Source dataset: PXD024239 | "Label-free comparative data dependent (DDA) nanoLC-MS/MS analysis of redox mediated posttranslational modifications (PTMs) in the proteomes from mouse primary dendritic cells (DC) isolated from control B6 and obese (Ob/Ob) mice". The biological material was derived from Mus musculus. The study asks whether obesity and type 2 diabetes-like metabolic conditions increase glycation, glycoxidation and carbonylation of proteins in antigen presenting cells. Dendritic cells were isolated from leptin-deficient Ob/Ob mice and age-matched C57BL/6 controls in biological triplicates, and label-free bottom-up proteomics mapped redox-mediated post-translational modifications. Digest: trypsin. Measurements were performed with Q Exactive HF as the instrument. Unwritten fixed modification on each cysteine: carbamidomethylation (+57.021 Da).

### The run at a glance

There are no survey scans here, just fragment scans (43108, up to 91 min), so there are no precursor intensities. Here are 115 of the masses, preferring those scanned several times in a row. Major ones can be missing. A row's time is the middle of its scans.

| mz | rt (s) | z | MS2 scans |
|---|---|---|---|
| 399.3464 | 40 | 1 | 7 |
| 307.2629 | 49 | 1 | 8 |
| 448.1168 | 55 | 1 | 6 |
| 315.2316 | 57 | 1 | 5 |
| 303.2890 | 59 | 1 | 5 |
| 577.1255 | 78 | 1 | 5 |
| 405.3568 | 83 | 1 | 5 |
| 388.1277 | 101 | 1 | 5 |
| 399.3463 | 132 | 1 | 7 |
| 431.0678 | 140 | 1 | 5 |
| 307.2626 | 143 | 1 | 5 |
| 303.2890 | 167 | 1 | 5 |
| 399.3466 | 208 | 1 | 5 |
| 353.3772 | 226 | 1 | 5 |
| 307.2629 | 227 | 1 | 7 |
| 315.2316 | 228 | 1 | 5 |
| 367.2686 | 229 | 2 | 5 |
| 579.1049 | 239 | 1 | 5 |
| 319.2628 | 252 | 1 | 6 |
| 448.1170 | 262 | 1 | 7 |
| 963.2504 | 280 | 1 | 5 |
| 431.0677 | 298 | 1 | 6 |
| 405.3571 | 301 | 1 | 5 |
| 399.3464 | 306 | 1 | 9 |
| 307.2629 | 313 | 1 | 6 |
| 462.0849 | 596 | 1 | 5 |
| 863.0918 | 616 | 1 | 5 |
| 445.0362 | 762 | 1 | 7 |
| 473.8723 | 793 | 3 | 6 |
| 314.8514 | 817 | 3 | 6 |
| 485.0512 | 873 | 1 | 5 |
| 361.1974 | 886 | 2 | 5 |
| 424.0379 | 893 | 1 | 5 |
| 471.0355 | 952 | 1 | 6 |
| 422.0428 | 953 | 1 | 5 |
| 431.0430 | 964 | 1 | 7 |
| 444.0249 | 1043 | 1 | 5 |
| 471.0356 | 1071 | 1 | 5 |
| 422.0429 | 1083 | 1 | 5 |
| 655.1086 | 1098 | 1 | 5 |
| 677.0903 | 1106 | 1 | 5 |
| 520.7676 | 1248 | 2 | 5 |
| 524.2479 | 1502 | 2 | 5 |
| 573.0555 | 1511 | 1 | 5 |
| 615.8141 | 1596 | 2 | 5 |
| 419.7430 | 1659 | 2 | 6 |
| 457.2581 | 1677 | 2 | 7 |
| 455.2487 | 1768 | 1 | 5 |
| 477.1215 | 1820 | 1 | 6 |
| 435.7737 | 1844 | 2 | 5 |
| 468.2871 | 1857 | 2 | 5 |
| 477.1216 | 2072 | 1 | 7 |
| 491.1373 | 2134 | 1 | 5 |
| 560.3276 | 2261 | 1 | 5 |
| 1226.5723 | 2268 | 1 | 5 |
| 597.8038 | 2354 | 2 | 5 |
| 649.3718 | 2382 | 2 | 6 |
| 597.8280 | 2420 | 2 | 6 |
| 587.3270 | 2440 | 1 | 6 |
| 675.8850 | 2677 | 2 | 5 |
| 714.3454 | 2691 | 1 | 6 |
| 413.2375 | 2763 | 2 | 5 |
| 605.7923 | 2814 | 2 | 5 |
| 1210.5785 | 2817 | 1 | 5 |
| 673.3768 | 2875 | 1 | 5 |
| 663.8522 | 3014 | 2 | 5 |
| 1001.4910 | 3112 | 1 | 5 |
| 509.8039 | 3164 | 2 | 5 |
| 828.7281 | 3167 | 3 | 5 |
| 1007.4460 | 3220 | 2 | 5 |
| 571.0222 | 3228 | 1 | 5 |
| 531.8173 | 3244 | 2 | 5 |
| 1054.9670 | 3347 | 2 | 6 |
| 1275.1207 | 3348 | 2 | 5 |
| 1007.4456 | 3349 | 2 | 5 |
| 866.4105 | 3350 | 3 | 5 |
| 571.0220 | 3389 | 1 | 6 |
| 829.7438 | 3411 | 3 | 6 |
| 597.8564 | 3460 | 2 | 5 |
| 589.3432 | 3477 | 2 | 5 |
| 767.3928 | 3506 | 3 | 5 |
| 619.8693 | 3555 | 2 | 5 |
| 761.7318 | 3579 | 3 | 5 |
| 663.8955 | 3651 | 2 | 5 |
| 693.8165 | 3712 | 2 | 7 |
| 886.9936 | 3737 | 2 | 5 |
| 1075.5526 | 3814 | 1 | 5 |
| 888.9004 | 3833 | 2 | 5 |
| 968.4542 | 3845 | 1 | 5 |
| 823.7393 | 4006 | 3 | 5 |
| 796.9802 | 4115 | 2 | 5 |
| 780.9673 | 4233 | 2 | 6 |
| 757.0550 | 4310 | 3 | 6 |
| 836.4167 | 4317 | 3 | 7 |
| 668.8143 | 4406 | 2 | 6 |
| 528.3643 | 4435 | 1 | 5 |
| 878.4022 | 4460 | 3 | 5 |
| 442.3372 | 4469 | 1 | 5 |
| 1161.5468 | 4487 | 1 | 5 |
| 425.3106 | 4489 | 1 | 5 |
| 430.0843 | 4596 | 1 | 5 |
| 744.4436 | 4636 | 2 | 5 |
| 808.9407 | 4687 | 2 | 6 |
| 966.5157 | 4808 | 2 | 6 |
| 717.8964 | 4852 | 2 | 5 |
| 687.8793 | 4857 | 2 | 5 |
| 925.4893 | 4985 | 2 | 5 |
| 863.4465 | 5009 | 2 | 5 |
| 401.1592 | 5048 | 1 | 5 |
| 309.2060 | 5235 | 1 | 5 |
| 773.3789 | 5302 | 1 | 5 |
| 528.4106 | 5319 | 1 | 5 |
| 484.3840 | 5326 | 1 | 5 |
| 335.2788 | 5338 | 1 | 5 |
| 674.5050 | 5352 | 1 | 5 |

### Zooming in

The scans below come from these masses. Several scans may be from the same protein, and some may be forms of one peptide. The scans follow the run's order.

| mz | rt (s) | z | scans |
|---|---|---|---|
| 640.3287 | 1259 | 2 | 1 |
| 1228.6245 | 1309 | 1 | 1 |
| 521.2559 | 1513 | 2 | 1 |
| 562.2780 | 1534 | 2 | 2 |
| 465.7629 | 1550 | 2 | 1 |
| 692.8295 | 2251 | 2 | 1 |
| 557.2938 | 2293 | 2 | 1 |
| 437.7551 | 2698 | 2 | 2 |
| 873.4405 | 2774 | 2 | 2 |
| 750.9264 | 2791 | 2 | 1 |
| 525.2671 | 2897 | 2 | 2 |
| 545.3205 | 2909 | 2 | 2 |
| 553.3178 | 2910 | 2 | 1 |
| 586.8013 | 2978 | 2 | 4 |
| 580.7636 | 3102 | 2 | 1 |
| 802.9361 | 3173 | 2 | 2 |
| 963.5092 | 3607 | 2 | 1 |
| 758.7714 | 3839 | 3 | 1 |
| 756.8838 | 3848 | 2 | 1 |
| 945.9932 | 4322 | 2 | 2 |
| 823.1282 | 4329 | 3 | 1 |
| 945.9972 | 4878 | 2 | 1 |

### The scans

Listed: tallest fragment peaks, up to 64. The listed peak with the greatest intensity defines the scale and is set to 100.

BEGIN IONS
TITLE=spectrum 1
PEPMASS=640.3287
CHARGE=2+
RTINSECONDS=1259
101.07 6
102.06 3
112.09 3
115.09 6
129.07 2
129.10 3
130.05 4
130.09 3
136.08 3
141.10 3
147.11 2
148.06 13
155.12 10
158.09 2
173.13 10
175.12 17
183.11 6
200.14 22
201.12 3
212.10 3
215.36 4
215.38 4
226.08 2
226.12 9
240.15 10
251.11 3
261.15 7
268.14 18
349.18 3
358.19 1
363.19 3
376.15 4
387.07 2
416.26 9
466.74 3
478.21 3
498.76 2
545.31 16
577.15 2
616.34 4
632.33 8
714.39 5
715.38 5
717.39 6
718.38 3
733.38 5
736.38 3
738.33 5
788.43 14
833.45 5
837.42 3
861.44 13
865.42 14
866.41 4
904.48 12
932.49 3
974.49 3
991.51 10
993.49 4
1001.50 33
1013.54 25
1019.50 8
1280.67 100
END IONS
Best match: RTLSSSTQASIE (prob. 0.70) or RTLSSSTQASLE (prob. 0.25)
The sequence fits with Ile and with Leu.
Source protein: Heat shock cognate 71 kDa protein (Hspa8, P63017) (or a close relative)
Peak assignments, assuming the first: 101.07 [imm. Q], 102.06 [imm. E], 112.09 [imm. R-NH3], 130.05 [y1-H2O], 148.06 [y1], 240.15 [b2-H2O], 261.15 [y2], 358.19 [b7-H2O^2], 466.74 [b9^2], 545.31 [b5], 632.33 [b6], 715.38 [b7-H2O], 733.38 [b7], 833.45 [a8], 861.44 [b8], 904.48 [a9], 932.49 [b9], 991.51 [a10], 1001.50 [b10-H2O], 1019.50 [b10]

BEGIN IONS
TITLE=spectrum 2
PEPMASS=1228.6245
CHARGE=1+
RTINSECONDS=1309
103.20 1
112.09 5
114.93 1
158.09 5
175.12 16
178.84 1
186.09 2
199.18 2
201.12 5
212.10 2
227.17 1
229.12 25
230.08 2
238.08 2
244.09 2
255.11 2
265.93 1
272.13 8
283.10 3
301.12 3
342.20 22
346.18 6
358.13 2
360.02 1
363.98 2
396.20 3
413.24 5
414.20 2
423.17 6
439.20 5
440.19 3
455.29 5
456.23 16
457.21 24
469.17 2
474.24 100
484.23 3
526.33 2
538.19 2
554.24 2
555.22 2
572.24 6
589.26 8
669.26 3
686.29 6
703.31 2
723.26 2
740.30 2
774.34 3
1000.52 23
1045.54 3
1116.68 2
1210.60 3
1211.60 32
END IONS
Best match: VEIIANDQGNR (prob. 0.99)
Source protein: Heat shock cognate 71 kDa protein (Hspa8, P63017) (or a close relative)
Peak assignments: 112.09 [imm. R-NH3], 158.09 [int. AN-CO], 175.12 [y1], 186.09 [int. AN], 199.18 [int. II-CO], 201.12 [a2], 227.17 [int. II], 229.12 [b2], 230.08 [int. ND], 244.09 [int. DQ], 301.12 [int. AND], 342.20 [b3], 346.18 [y3], 358.13 [int. NDQ], 414.20 [int. IAND], 455.29 [b4], 456.23 [y4-H2O], 474.24 [y4], 526.33 [b5], 572.24 [y5-NH3], 589.26 [y5], 686.29 [y6-NH3], 703.31 [y6], 774.34 [y7], 1000.52 [y9], 1211.60 [p-NH3]

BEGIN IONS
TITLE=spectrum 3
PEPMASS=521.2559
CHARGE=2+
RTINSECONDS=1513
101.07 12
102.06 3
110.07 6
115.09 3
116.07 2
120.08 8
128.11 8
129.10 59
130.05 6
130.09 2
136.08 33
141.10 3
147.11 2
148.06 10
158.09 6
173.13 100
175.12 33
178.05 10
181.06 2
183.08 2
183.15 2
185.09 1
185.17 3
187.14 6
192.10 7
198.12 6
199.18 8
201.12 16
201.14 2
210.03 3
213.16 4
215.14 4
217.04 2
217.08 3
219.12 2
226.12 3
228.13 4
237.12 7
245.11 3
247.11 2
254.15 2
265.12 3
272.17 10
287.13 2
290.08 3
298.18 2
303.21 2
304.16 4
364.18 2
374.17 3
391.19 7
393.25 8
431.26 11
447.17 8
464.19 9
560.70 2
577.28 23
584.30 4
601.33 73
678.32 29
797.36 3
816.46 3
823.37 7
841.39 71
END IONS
Best match: TVYTLCER (prob. 0.99)
Source protein: Exosome RNA helicase MTR4 (Mtrex, Q9CZU3)
Peak assignments: 102.06 [imm. E], 136.08 [imm. Y], 158.09 [y1-NH3], 173.13 [a2], 175.12 [y1], 187.14 [int. TL-CO], 201.12 [b2], 215.14 [int. TL], 237.12 [int. YT-CO], 247.11 [int. YT-H2O], 265.12 [int. YT], 287.13 [y2-NH3], 290.08 [int. CE], 304.16 [y2], 447.17 [y3-NH3], 464.19 [y3], 577.28 [y4], 678.32 [y5], 823.37 [y6-H2O], 841.39 [y6]

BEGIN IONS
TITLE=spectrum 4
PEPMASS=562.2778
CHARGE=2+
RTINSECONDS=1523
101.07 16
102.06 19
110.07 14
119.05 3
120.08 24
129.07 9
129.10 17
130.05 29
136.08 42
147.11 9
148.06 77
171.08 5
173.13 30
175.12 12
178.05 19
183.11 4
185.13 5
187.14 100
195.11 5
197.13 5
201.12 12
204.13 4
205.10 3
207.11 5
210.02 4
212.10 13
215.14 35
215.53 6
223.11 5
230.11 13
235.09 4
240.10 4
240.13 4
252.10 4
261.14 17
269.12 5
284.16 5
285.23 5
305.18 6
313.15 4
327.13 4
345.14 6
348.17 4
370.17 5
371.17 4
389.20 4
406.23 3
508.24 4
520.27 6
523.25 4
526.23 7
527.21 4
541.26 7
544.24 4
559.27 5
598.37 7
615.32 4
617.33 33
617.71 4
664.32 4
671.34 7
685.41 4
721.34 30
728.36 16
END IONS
Best match: TLSSSTQASIE (prob. 0.70) or TLSSSTQASLE (prob. 0.25)
The sequence fits with Ile and with Leu.
Source protein: Heat shock cognate 71 kDa protein (Hspa8, P63017) (or a close relative)
Peak assignments, assuming the first: 101.07 [imm. Q], 102.06 [imm. E], 130.05 [y1-H2O], 148.06 [y1], 187.14 [a2], 197.13 [b2-H2O], 215.14 [b2], 261.14 [y2], 284.16 [b3-H2O], 348.17 [y3], 389.20 [b4], 559.27 [b6-H2O]

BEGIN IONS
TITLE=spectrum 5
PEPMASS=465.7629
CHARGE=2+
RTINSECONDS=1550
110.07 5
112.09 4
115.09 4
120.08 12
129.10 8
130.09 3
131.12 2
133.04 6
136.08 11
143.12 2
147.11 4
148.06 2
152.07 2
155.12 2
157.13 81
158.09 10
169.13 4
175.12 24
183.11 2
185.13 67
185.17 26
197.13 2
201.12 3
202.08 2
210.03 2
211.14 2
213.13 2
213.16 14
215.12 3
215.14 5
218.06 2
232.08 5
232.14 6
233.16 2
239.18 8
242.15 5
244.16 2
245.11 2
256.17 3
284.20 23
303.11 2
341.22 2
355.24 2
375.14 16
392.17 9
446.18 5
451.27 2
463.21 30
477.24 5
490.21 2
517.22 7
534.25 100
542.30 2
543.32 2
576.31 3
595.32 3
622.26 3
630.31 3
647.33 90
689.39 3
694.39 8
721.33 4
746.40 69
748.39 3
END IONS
Best match: AIVLAACGR (prob. 0.99)
Source protein: Protein RCC2 (Rcc2, Q8BK67)
Peak assignments: 112.09 [imm. R-NH3], 133.04 [imm. C(cam)], 157.13 [a2], 158.09 [y1-NH3], 175.12 [y1], 185.13 [b2], 185.17 [int. IV-CO], 213.16 [int. IV], 215.12 [y2-NH3], 218.06 [int. CG], 232.08 [int. AC], 232.14 [y2], 256.17 [int. LAA], 284.20 [b3], 303.11 [int. AAC], 375.14 [y3-NH3], 392.17 [y3], 446.18 [y4-NH3], 463.21 [y4], 517.22 [y5-NH3], 534.25 [y5], 630.31 [y6-NH3], 647.33 [y6], 746.40 [y7]

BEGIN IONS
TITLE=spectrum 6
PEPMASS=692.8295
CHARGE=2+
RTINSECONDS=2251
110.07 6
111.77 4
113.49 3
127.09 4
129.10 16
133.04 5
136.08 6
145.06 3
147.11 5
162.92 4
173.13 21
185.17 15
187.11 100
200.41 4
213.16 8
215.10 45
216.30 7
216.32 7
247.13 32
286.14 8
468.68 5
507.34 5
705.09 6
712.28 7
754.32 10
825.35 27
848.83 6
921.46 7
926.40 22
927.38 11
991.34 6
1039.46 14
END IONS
Best match: DVACGANHTLVLD (prob. 0.70)
Source protein: Protein RCC2 (Rcc2, Q8BK67), if the peptide is right
Peak assignments: 110.07 [imm. H], 133.04 [imm. C(cam)], 185.17 [int. LV-CO], 187.11 [a2], 213.16 [int. LV], 215.10 [b2], 247.13 [y2], 286.14 [b3], 1039.46 [b10]

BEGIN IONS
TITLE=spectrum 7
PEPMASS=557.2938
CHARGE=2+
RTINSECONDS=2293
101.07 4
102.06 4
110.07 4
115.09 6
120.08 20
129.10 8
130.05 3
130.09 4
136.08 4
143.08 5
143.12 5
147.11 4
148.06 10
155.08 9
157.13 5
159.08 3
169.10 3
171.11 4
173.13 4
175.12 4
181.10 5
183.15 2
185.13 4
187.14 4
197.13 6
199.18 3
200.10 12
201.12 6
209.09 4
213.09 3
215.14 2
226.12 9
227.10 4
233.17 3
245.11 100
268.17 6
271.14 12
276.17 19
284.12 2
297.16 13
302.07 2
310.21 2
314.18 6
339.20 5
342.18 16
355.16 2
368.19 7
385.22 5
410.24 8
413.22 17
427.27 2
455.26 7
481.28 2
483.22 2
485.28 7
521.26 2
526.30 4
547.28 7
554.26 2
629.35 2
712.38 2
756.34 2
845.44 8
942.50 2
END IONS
Best match: AAGAAAIITEPE (prob. 0.99)
Source protein: Protein RCC2 (Rcc2, Q8BK67)
Peak assignments: 102.06 [imm. E], 115.09 [a2], 130.05 [y1-H2O], 143.08 [b2], 148.06 [y1], 157.13 [int. AI-CO], 185.13 [int. AI], 187.14 [int. IT-CO], 197.13 [int. IT-H2O], 200.10 [b3], 215.14 [int. IT], 227.10 [y2-H2O], 245.11 [y2], 271.14 [b4], 314.18 [a5], 342.18 [b5], 385.22 [a6], 413.22 [b6], 526.30 [b7]

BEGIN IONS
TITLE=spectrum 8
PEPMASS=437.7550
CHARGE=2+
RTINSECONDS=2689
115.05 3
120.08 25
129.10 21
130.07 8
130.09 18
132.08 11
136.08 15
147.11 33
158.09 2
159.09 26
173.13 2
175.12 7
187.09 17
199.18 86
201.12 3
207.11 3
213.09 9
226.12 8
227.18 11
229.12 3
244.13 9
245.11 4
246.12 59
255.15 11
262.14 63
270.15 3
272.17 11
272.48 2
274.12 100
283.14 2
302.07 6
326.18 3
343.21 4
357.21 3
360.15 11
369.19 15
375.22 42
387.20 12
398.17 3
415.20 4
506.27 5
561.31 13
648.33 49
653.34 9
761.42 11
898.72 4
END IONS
Best match: IISWLDK (prob. 0.99)
Source protein: Heat shock cognate 71 kDa protein (Hspa8, P63017)
Peak assignments: 129.10 [y1-H2O], 130.09 [y1-NH3], 147.11 [y1], 159.09 [imm. W], 173.13 [int. IS-CO], 199.18 [a2], 201.12 [int. IS], 227.18 [b2], 229.12 [int. LD], 244.13 [y2-H2O], 245.11 [y2-NH3], 246.12 [int. SW-CO], 262.14 [y2], 274.12 [int. SW], 357.21 [y3-H2O], 369.19 [int. ISW-H2O], 375.22 [y3], 387.20 [int. ISW], 415.20 [int. WLD], 561.31 [y4], 648.33 [y5], 761.42 [y6]

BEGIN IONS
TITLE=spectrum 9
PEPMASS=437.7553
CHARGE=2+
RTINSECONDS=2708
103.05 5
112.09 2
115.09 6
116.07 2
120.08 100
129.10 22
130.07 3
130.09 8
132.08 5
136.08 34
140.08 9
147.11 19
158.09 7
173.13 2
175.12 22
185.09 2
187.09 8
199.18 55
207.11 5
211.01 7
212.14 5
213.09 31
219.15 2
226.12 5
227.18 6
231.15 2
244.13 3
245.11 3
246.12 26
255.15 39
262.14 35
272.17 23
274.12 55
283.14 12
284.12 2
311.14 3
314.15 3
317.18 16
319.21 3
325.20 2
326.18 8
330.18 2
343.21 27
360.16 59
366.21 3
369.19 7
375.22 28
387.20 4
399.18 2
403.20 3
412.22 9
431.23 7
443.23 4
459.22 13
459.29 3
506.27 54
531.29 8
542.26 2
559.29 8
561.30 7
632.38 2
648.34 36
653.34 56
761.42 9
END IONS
Same precursor as scan 8 and at about the same time. Shared peaks include that scan's b2, y1, y2, y3, y4, y5 and y6.
Best match: IISWLDK (prob. 0.99)
Source protein: Heat shock cognate 71 kDa protein (Hspa8, P63017)
Peak assignments: 129.10 [y1-H2O], 130.09 [y1-NH3], 147.11 [y1], 199.18 [a2], 227.18 [b2], 244.13 [y2-H2O], 245.11 [y2-NH3], 262.14 [y2], 369.19 [int. ISW-H2O], 375.22 [y3], 387.20 [int. ISW], 561.30 [y4], 648.34 [y5], 761.42 [y6]

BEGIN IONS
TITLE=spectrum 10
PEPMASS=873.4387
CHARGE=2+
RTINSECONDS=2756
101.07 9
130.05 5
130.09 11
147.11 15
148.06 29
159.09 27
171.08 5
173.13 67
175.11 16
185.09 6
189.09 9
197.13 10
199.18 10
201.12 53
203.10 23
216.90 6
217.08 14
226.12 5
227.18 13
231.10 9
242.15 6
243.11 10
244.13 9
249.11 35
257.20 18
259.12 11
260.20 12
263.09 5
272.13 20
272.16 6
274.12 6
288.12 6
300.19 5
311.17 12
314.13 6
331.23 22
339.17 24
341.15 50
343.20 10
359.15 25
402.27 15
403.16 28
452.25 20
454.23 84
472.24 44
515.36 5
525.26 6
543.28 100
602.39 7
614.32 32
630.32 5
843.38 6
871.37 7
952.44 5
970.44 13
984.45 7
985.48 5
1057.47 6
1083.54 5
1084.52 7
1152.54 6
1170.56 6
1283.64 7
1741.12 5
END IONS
Best match: TVVSGSCAAHSLLITTE (prob. 0.99)
Source protein: Protein RCC2 (Rcc2, Q8BK67)
Peak assignments: 130.05 [y1-H2O], 148.06 [y1], 173.13 [a2], 201.12 [b2], 226.12 [int. VSG-H2O], 231.10 [y2-H2O], 244.13 [int. VSG], 249.11 [y2], 300.19 [b3], 343.20 [int. VVSG], 970.44 [b10], 1057.47 [b11], 1152.54 [b12-H2O], 1170.56 [b12], 1283.64 [b13]

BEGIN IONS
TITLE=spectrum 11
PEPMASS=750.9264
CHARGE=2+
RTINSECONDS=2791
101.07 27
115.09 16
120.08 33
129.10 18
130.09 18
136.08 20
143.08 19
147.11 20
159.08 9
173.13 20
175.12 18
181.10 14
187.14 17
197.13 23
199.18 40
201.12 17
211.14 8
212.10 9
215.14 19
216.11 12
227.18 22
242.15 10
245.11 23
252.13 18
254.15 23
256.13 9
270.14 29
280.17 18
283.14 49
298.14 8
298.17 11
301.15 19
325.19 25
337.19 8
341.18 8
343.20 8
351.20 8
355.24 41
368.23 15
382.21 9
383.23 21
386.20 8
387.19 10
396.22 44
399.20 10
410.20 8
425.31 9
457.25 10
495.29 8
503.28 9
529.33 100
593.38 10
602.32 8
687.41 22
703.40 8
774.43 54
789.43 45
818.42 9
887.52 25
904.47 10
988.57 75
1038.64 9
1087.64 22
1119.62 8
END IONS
Best match: AAGTLVTLSSAPTAIK (prob. 0.90)
Source protein: Coatomer subunit beta (Copb1, Q9JIF7)
Peak assignments: 115.09 [a2], 129.10 [y1-H2O], 130.09 [y1-NH3], 143.08 [b2], 147.11 [y1], 252.13 [int. APT-H2O], 256.13 [int. SAP], 270.14 [int. APT], 283.14 [b4-H2O], 301.15 [b4], 341.18 [int. APTA], 343.20 [int. AGTL], 383.23 [int. PTAI], 396.22 [b5-H2O], 495.29 [b6-H2O], 529.33 [y5], 687.41 [y7], 774.43 [y8], 887.52 [y9], 988.57 [y10], 1087.64 [y11]

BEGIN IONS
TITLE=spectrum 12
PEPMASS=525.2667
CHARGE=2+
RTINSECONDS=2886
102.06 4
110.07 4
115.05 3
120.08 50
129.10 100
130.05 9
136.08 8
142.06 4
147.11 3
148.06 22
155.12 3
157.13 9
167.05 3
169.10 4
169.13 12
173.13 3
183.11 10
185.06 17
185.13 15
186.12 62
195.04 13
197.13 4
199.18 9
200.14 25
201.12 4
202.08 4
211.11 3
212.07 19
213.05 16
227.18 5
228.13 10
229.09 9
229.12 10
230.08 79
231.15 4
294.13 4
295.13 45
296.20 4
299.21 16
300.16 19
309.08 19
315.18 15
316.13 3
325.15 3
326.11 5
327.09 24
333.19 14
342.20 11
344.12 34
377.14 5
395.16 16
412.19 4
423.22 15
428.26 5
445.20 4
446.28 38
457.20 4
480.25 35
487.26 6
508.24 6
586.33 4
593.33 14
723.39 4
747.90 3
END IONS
Best match: DNNLLGKFE (prob. 0.99)
Source protein: Heat shock cognate 71 kDa protein (Hspa8, P63017)
Peak assignments: 102.06 [imm. E], 120.08 [imm. F], 130.05 [y1-H2O], 148.06 [y1], 186.12 [int. GK], 199.18 [int. LL-CO], 200.14 [int. NL-CO], 202.08 [a2], 212.07 [b2-H2O], 213.05 [b2-NH3], 227.18 [int. LL], 228.13 [int. NL], 229.09 [int. NN], 230.08 [b2], 295.13 [y2], 299.21 [int. LGK], 316.13 [a3], 326.11 [b3-H2O], 327.09 [b3-NH3], 333.19 [int. GKF], 344.12 [b3], 423.22 [y3], 446.28 [int. LGKF], 457.20 [b4], 480.25 [y4], 593.33 [y5]

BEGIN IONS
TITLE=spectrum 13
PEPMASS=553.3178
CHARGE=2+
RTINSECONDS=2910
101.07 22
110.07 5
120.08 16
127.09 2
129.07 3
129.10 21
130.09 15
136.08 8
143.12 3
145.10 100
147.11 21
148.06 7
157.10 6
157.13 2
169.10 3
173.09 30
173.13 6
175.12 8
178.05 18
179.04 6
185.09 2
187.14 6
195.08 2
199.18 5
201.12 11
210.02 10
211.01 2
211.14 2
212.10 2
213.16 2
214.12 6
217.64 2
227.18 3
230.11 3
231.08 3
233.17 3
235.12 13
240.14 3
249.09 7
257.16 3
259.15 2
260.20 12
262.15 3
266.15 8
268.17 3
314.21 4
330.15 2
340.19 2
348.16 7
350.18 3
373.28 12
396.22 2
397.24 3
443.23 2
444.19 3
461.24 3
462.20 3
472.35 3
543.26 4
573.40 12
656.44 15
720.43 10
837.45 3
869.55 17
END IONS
Best match: TAGGVM[Oxidation]TVLIK (prob. 0.99)
Source protein: Heat shock cognate 71 kDa protein (Hspa8, P63017) (or a close relative)
Peak assignments: 101.07 [int. AG-CO], 129.07 [int. AG], 129.10 [y1-H2O], 130.09 [y1-NH3], 145.10 [a2], 147.11 [y1], 157.10 [int. GV], 173.09 [b2], 173.13 [int. TV-CO], 199.18 [int. LI-CO], 201.12 [int. TV], 212.10 [b3-H2O], 213.16 [int. VL], 214.12 [int. GGV], 227.18 [int. LI], 230.11 [b3], 231.08 [int. M[Oxidation]T-H2O], 249.09 [int. M[Oxidation]T], 260.20 [y2], 314.21 [int. TVL], 330.15 [int. VM[Oxidation]T-H2O], 348.16 [int. VM[Oxidation]T], 373.28 [y3], 461.24 [int. M[Oxidation]TVL], 472.35 [y4], 573.40 [y5], 656.44 [y6-CH4SO], 720.43 [y6], 869.55 [y9-CH4SO]

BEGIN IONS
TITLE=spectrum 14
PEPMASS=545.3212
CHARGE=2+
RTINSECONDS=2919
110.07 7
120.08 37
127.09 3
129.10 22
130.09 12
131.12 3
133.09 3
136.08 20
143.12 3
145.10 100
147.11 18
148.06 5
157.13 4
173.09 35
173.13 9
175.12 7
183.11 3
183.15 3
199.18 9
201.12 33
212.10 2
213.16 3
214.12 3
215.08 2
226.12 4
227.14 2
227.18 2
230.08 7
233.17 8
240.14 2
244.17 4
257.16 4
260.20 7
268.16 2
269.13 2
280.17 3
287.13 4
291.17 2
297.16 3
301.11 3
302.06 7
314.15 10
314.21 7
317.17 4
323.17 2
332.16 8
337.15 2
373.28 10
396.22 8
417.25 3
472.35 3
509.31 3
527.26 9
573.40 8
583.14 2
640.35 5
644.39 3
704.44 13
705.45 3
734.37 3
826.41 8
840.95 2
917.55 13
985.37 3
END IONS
Against scan 13, this peptide measures about 15.99 Da lighter. Recurring here: scan 13's b2, y1, y2, y3, y4 and y5. Moved by the same mass: scan 13's y6 to 704.44.
Best match: TAGGVMTVLIK (prob. 0.99)
Source protein: Heat shock cognate 71 kDa protein (Hspa8, P63017) (or a close relative)
Peak assignments: 129.10 [y1-H2O], 130.09 [y1-NH3], 145.10 [a2], 147.11 [y1], 173.09 [b2], 173.13 [int. TV-CO], 183.11 [int. TV-H2O], 199.18 [int. LI-CO], 201.12 [int. TV], 212.10 [b3-H2O], 213.16 [int. VL], 214.12 [int. GGV], 227.18 [int. LI], 260.20 [y2], 287.13 [b4], 314.15 [int. VMT-H2O], 314.21 [int. TVL], 332.16 [int. VMT], 373.28 [y3], 472.35 [y4], 573.40 [y5], 704.44 [y6], 917.55 [y9]

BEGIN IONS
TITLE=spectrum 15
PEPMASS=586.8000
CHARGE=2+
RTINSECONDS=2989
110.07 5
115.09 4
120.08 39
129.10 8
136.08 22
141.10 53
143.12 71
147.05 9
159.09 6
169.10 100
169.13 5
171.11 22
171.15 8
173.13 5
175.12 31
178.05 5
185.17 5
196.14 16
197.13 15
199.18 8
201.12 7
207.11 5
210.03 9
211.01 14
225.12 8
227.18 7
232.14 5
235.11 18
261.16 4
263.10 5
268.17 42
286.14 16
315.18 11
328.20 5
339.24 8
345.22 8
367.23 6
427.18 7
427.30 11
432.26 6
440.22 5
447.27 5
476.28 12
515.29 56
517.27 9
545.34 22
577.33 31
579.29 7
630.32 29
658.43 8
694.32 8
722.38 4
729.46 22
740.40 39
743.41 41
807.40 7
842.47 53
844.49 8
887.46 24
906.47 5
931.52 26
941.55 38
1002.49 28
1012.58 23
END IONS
Best match: GIDFYTSITR (prob. 0.99)
Source protein: Heat shock cognate 71 kDa protein (Hspa8, P63017) (or a close relative)
Peak assignments: 120.08 [imm. F], 136.08 [imm. Y], 143.12 [a2], 171.11 [b2], 175.12 [y1], 286.14 [b3], 476.28 [y4], 577.33 [y5], 722.38 [y6-H2O], 740.40 [y6], 887.46 [y7], 1002.49 [y8]

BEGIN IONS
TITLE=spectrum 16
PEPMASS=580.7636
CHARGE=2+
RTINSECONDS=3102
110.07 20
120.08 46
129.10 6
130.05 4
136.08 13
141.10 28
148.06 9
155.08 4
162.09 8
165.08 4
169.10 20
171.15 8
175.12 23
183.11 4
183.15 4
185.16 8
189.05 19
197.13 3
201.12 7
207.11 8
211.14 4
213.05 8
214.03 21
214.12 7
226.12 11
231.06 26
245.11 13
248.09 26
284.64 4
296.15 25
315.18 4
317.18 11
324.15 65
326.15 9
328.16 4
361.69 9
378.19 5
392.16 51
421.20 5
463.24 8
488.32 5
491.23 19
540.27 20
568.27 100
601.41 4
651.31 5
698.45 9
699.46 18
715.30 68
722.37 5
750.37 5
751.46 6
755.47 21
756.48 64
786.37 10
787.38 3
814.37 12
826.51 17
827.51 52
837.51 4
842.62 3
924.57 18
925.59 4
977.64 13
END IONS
Best match: HWPFM[Oxidation]VVND (prob. 0.98)
Source protein: Heat shock cognate 71 kDa protein (Hspa8, P63017)
Peak assignments: 110.07 [imm. H], 120.08 [imm. F], 231.06 [y2-NH3], 248.09 [y2], 284.64 [b4^2], 296.15 [a2], 324.15 [b2], 392.16 [int. PFM[Oxidation]], 421.20 [b3], 491.23 [int. PFM[Oxidation]V], 540.27 [a4], 568.27 [b4], 651.31 [b5-CH4SO], 715.30 [b5], 814.37 [b6]

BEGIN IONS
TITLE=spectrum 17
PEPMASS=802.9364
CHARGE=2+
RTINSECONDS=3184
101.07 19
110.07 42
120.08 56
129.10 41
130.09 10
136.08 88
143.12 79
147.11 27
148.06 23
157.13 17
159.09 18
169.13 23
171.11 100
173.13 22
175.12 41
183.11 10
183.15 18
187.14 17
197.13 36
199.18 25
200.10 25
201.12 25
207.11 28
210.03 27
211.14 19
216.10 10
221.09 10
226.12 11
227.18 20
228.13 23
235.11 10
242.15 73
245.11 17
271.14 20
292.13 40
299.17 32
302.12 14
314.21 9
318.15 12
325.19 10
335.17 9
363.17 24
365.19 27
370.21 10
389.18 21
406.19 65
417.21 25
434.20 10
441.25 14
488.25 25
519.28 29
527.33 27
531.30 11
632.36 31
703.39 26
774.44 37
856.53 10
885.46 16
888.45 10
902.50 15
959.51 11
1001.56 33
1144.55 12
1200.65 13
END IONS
Best match: AVAYGAAVQAAILSGDK (prob. 0.99)
Source protein: Heat shock cognate 71 kDa protein (Hspa8, P63017)
Peak assignments: 101.07 [imm. Q], 129.10 [y1-H2O], 130.09 [y1-NH3], 136.08 [imm. Y], 143.12 [a2], 147.11 [y1], 171.11 [b2], 200.10 [int. GAA], 242.15 [b3], 245.11 [y2-NH3], 271.14 [int. QAA], 292.13 [int. AYG], 299.17 [int. AVQ], 314.21 [int. ILS], 363.17 [int. AYGA], 370.21 [int. AAVQ], 406.19 [y4], 519.28 [y5], 632.36 [y6], 774.44 [y8], 902.50 [y9], 1001.56 [y10], 1200.65 [y13]

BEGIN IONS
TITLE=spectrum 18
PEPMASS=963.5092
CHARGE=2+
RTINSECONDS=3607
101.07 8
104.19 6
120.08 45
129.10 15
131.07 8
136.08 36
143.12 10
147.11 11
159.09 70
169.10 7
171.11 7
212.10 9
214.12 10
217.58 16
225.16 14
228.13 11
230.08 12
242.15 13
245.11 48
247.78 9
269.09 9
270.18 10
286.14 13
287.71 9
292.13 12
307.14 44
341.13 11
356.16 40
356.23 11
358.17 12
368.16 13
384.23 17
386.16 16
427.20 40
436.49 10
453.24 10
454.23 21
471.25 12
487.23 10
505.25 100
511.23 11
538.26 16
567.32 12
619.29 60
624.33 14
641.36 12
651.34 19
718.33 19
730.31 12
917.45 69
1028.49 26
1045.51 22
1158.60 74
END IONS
Best match: LGDGGVGLVLQGLQNPTCK (prob. 0.99)
Source protein: Ribonuclease inhibitor (Rnh1, Q91VI7)
Peak assignments: 101.07 [imm. Q], 129.10 [y1-H2O], 143.12 [a2], 147.11 [y1], 171.11 [b2], 212.10 [int. NP], 214.12 [int. GGV], 230.08 [int. GDG], 242.15 [int. LQ], 270.18 [int. VGL], 286.14 [b3], 307.14 [y2], 487.23 [y4-H2O], 505.25 [y4], 538.26 [b7-H2O], 619.29 [y5], 651.34 [b8-H2O], 917.45 [y8], 1028.49 [y9-NH3], 1045.51 [y9], 1158.60 [y10]

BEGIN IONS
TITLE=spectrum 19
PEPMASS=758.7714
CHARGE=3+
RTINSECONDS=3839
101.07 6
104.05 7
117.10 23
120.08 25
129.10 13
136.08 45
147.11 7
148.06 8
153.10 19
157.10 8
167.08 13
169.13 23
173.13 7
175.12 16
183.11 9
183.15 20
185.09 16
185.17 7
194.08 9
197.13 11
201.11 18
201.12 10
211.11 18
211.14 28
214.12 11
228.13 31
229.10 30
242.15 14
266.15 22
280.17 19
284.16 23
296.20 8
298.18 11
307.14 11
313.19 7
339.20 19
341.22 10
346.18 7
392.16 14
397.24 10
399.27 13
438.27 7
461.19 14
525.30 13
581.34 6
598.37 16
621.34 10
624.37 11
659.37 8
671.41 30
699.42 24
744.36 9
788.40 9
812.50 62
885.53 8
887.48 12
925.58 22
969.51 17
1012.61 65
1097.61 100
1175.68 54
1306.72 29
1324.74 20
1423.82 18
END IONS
Best match: VQPSVLQVVNLPLVERPVCK (prob. 0.99)
Source protein: Prothrombin (F2, P00735, Bos taurus), a common contaminant
Peak assignments: 101.07 [imm. Q], 129.10 [y1-H2O], 147.11 [y1], 211.11 [b2-NH3], 228.13 [b2], 266.15 [int. PSV-H2O], 284.16 [int. PSV], 307.14 [y2], 313.19 [int. VVN], 341.22 [int. VLQ], 397.24 [int. PSVL], 438.27 [int. NLPL], 525.30 [int. PSVLQ], 624.37 [b6], 659.37 [y5], 788.40 [y6], 887.48 [y7], 1097.61 [y9], 1324.74 [y11], 1423.82 [y12]

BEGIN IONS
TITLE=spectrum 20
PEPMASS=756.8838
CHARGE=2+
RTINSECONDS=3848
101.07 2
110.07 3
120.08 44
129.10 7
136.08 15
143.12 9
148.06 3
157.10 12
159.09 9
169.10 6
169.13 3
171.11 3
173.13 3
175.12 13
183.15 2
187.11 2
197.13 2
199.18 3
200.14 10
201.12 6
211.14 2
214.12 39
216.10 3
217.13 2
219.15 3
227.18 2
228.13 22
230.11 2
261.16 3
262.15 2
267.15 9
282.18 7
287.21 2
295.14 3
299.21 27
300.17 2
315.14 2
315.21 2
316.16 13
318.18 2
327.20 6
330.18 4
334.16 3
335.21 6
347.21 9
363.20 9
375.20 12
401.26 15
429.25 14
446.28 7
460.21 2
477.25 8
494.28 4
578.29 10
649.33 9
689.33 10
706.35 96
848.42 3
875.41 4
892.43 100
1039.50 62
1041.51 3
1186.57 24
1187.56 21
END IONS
Best match: VGGLFFWGATNTSR (prob. 0.99)
Source protein: Protein RCC2 (Rcc2, Q8BK67)
Peak assignments: 120.08 [imm. F], 129.10 [a2], 143.12 [int. GL-CO], 157.10 [b2], 159.09 [imm. W], 171.11 [int. GL], 175.12 [y1], 214.12 [b3], 216.10 [int. TN], 228.13 [int. GGL], 230.11 [int. GAT], 261.16 [int. LF], 262.15 [y2], 267.15 [int. FF-CO], 295.14 [int. FF], 299.21 [a4], 315.14 [int. WGA], 318.18 [int. GLF], 327.20 [b4], 334.16 [int. FW], 363.20 [y3], 375.20 [int. GGLF], 460.21 [y4-NH3], 477.25 [y4], 578.29 [y5], 649.33 [y6], 689.33 [y7-NH3], 706.35 [y7], 892.43 [y8], 1039.50 [y9], 1186.57 [y10]

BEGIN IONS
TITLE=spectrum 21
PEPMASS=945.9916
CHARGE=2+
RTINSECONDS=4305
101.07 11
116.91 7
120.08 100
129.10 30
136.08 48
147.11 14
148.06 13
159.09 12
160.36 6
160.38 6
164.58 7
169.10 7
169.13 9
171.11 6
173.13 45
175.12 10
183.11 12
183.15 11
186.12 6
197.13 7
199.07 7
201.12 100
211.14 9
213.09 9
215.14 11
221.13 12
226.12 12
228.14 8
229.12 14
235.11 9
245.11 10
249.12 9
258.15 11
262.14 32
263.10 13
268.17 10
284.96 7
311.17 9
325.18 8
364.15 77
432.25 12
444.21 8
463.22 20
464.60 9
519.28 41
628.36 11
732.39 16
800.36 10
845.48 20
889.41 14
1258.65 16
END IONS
Best match: VTFDIDANGILNVSAVDK (prob. 0.90)
Source protein: Heat shock cognate 71 kDa protein (Hspa8, P63017)
Peak assignments: 120.08 [imm. F], 129.10 [y1-H2O], 147.11 [y1], 171.11 [int. GI], 173.13 [a2], 183.11 [b2-H2O], 201.12 [b2], 221.13 [int. TF-CO], 228.14 [int. LN], 229.12 [int. DI], 235.11 [int. FD-CO], 245.11 [y2-NH3], 249.12 [int. TF], 258.15 [int. VSA], 262.14 [y2], 263.10 [int. FD], 364.15 [int. TFD], 432.25 [y4], 463.22 [b4], 519.28 [y5], 732.39 [y7], 845.48 [y8]

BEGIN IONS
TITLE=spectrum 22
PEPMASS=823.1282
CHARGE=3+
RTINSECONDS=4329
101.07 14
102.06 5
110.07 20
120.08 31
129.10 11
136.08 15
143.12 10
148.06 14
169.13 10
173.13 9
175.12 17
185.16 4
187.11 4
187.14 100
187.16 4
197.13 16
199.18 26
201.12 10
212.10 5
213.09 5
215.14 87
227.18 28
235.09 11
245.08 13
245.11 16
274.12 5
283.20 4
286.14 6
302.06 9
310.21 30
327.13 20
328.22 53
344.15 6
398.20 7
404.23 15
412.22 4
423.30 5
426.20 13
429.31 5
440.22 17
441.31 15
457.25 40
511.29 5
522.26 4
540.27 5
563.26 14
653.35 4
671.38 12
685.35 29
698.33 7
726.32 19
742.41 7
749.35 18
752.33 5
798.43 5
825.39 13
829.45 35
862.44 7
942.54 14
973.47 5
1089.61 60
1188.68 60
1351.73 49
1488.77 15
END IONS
Best match: TIILLPDNVHYVFLSATIPNAR (prob. 0.99)
Source protein: Exosome RNA helicase MTR4 (Mtrex, Q9CZU3)
Peak assignments: 110.07 [imm. H], 120.08 [imm. F], 136.08 [imm. Y], 173.13 [int. LS-CO], 175.12 [y1], 187.14 [a2], 197.13 [b2-H2O], 199.18 [int. II-CO], 201.12 [int. LS], 212.10 [int. PN], 213.09 [int. PD], 215.14 [b2], 227.18 [int. II], 310.21 [b3-H2O], 327.13 [int. PDN], 328.22 [b3], 423.30 [b4-H2O], 426.20 [int. PDNV], 440.22 [y4-NH3], 441.31 [b4], 457.25 [y4], 563.26 [int. PDNVH], 671.38 [y6], 726.32 [int. PDNVHY], 742.41 [y7], 829.45 [y8], 942.54 [y9], 1089.61 [y10], 1188.68 [y11], 1351.73 [y12]

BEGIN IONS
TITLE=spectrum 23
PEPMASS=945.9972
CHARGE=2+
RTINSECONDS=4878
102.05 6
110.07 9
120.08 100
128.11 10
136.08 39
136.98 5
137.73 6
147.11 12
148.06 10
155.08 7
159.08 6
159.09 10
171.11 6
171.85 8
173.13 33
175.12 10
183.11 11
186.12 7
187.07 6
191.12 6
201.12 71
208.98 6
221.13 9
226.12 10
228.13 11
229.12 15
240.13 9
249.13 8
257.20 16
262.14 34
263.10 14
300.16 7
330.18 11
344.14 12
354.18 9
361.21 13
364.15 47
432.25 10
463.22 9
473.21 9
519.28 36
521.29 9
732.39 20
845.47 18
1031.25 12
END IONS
Same precursor as scan 21, but 10 min later. Recurring here: scan 21's b2, b4, y1, y2, y4, y5, y7 and y8.
Best match: VTFDIDANGILNVSAVDK (prob. 0.99)
Source protein: Heat shock cognate 71 kDa protein (Hspa8, P63017)
Peak assignments: 120.08 [imm. F], 147.11 [y1], 159.08 [int. SA], 171.11 [int. GI], 173.13 [a2], 183.11 [b2-H2O], 187.07 [int. DA], 201.12 [b2], 228.13 [int. LN], 229.12 [int. DI], 262.14 [y2], 263.10 [int. FD], 300.16 [int. IDA], 330.18 [b3-H2O], 344.14 [int. DID], 361.21 [y3], 364.15 [int. TFD], 432.25 [y4], 463.22 [b4], 519.28 [y5], 732.39 [y7], 845.47 [y8]

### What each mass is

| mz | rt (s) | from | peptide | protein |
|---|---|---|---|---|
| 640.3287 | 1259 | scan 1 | RTLSSSTQASIE (I or L uncertain) | Hspa8 (or a close relative) |
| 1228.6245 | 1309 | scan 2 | VEIIANDQGNR | Hspa8 (or a close relative) |
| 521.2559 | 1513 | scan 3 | TVYTLCER | Mtrex |
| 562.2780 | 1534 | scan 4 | TLSSSTQASIE (I or L uncertain) | Hspa8 (or a close relative) |
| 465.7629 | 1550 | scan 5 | AIVLAACGR | Rcc2 |
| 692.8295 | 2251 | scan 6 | DVACGANHTLVLD (uncertain) | Rcc2, if the peptide is right |
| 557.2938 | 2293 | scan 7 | AAGAAAIITEPE | Rcc2 |
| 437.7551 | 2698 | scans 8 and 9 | IISWLDK | Hspa8 |
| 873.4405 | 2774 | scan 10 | TVVSGSCAAHSLLITTE | Rcc2 |
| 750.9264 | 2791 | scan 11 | AAGTLVTLSSAPTAIK | Copb1 |
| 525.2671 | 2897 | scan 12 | DNNLLGKFE | Hspa8 |
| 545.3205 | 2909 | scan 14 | TAGGVMTVLIK | Hspa8 (or a close relative) |
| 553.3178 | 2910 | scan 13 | TAGGVM[Oxidation]TVLIK | Hspa8 (or a close relative) |
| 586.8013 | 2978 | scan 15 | GIDFYTSITR | Hspa8 (or a close relative) |
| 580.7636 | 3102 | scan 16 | HWPFM[Oxidation]VVND | Hspa8 |
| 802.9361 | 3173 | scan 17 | AVAYGAAVQAAILSGDK | Hspa8 |
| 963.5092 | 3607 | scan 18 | LGDGGVGLVLQGLQNPTCK | Rnh1 |
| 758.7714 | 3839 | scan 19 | VQPSVLQVVNLPLVERPVCK | F2 of Bos taurus, a contaminant |
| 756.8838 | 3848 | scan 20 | VGGLFFWGATNTSR | Rcc2 |
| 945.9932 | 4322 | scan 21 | VTFDIDANGILNVSAVDK | Hspa8 |
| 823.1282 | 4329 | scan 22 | TIILLPDNVHYVFLSATIPNAR | Mtrex |
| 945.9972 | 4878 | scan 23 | VTFDIDANGILNVSAVDK | Hspa8 |

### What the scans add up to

- Scans 1, 2, 4, 8, 9, 12, 13, 14, 15, 16, 17, 21 and 23: 10 peptides of Heat shock cognate 71 kDa protein (Hspa8, P63017). These scans cover residues 26-36, 89-97, 272-283, 290-299, 368-384, 405-415, 452-460, 476-493 and 577-583 of its 646 residues. 5 of the peptides could also come from a close relative.
- Scans 3 and 22: 2 peptides of Exosome RNA helicase MTR4 (Mtrex, Q9CZU3). These scans cover residues 267-288 and 815-822 of its 1040 residues.
- Scans 5, 7, 10 and 20: 4 peptides of Protein RCC2 (Rcc2, Q8BK67). These scans cover residues 76-87, 150-166, 201-209 and 400-413 of its 520 residues. Scan 6 may belong here too.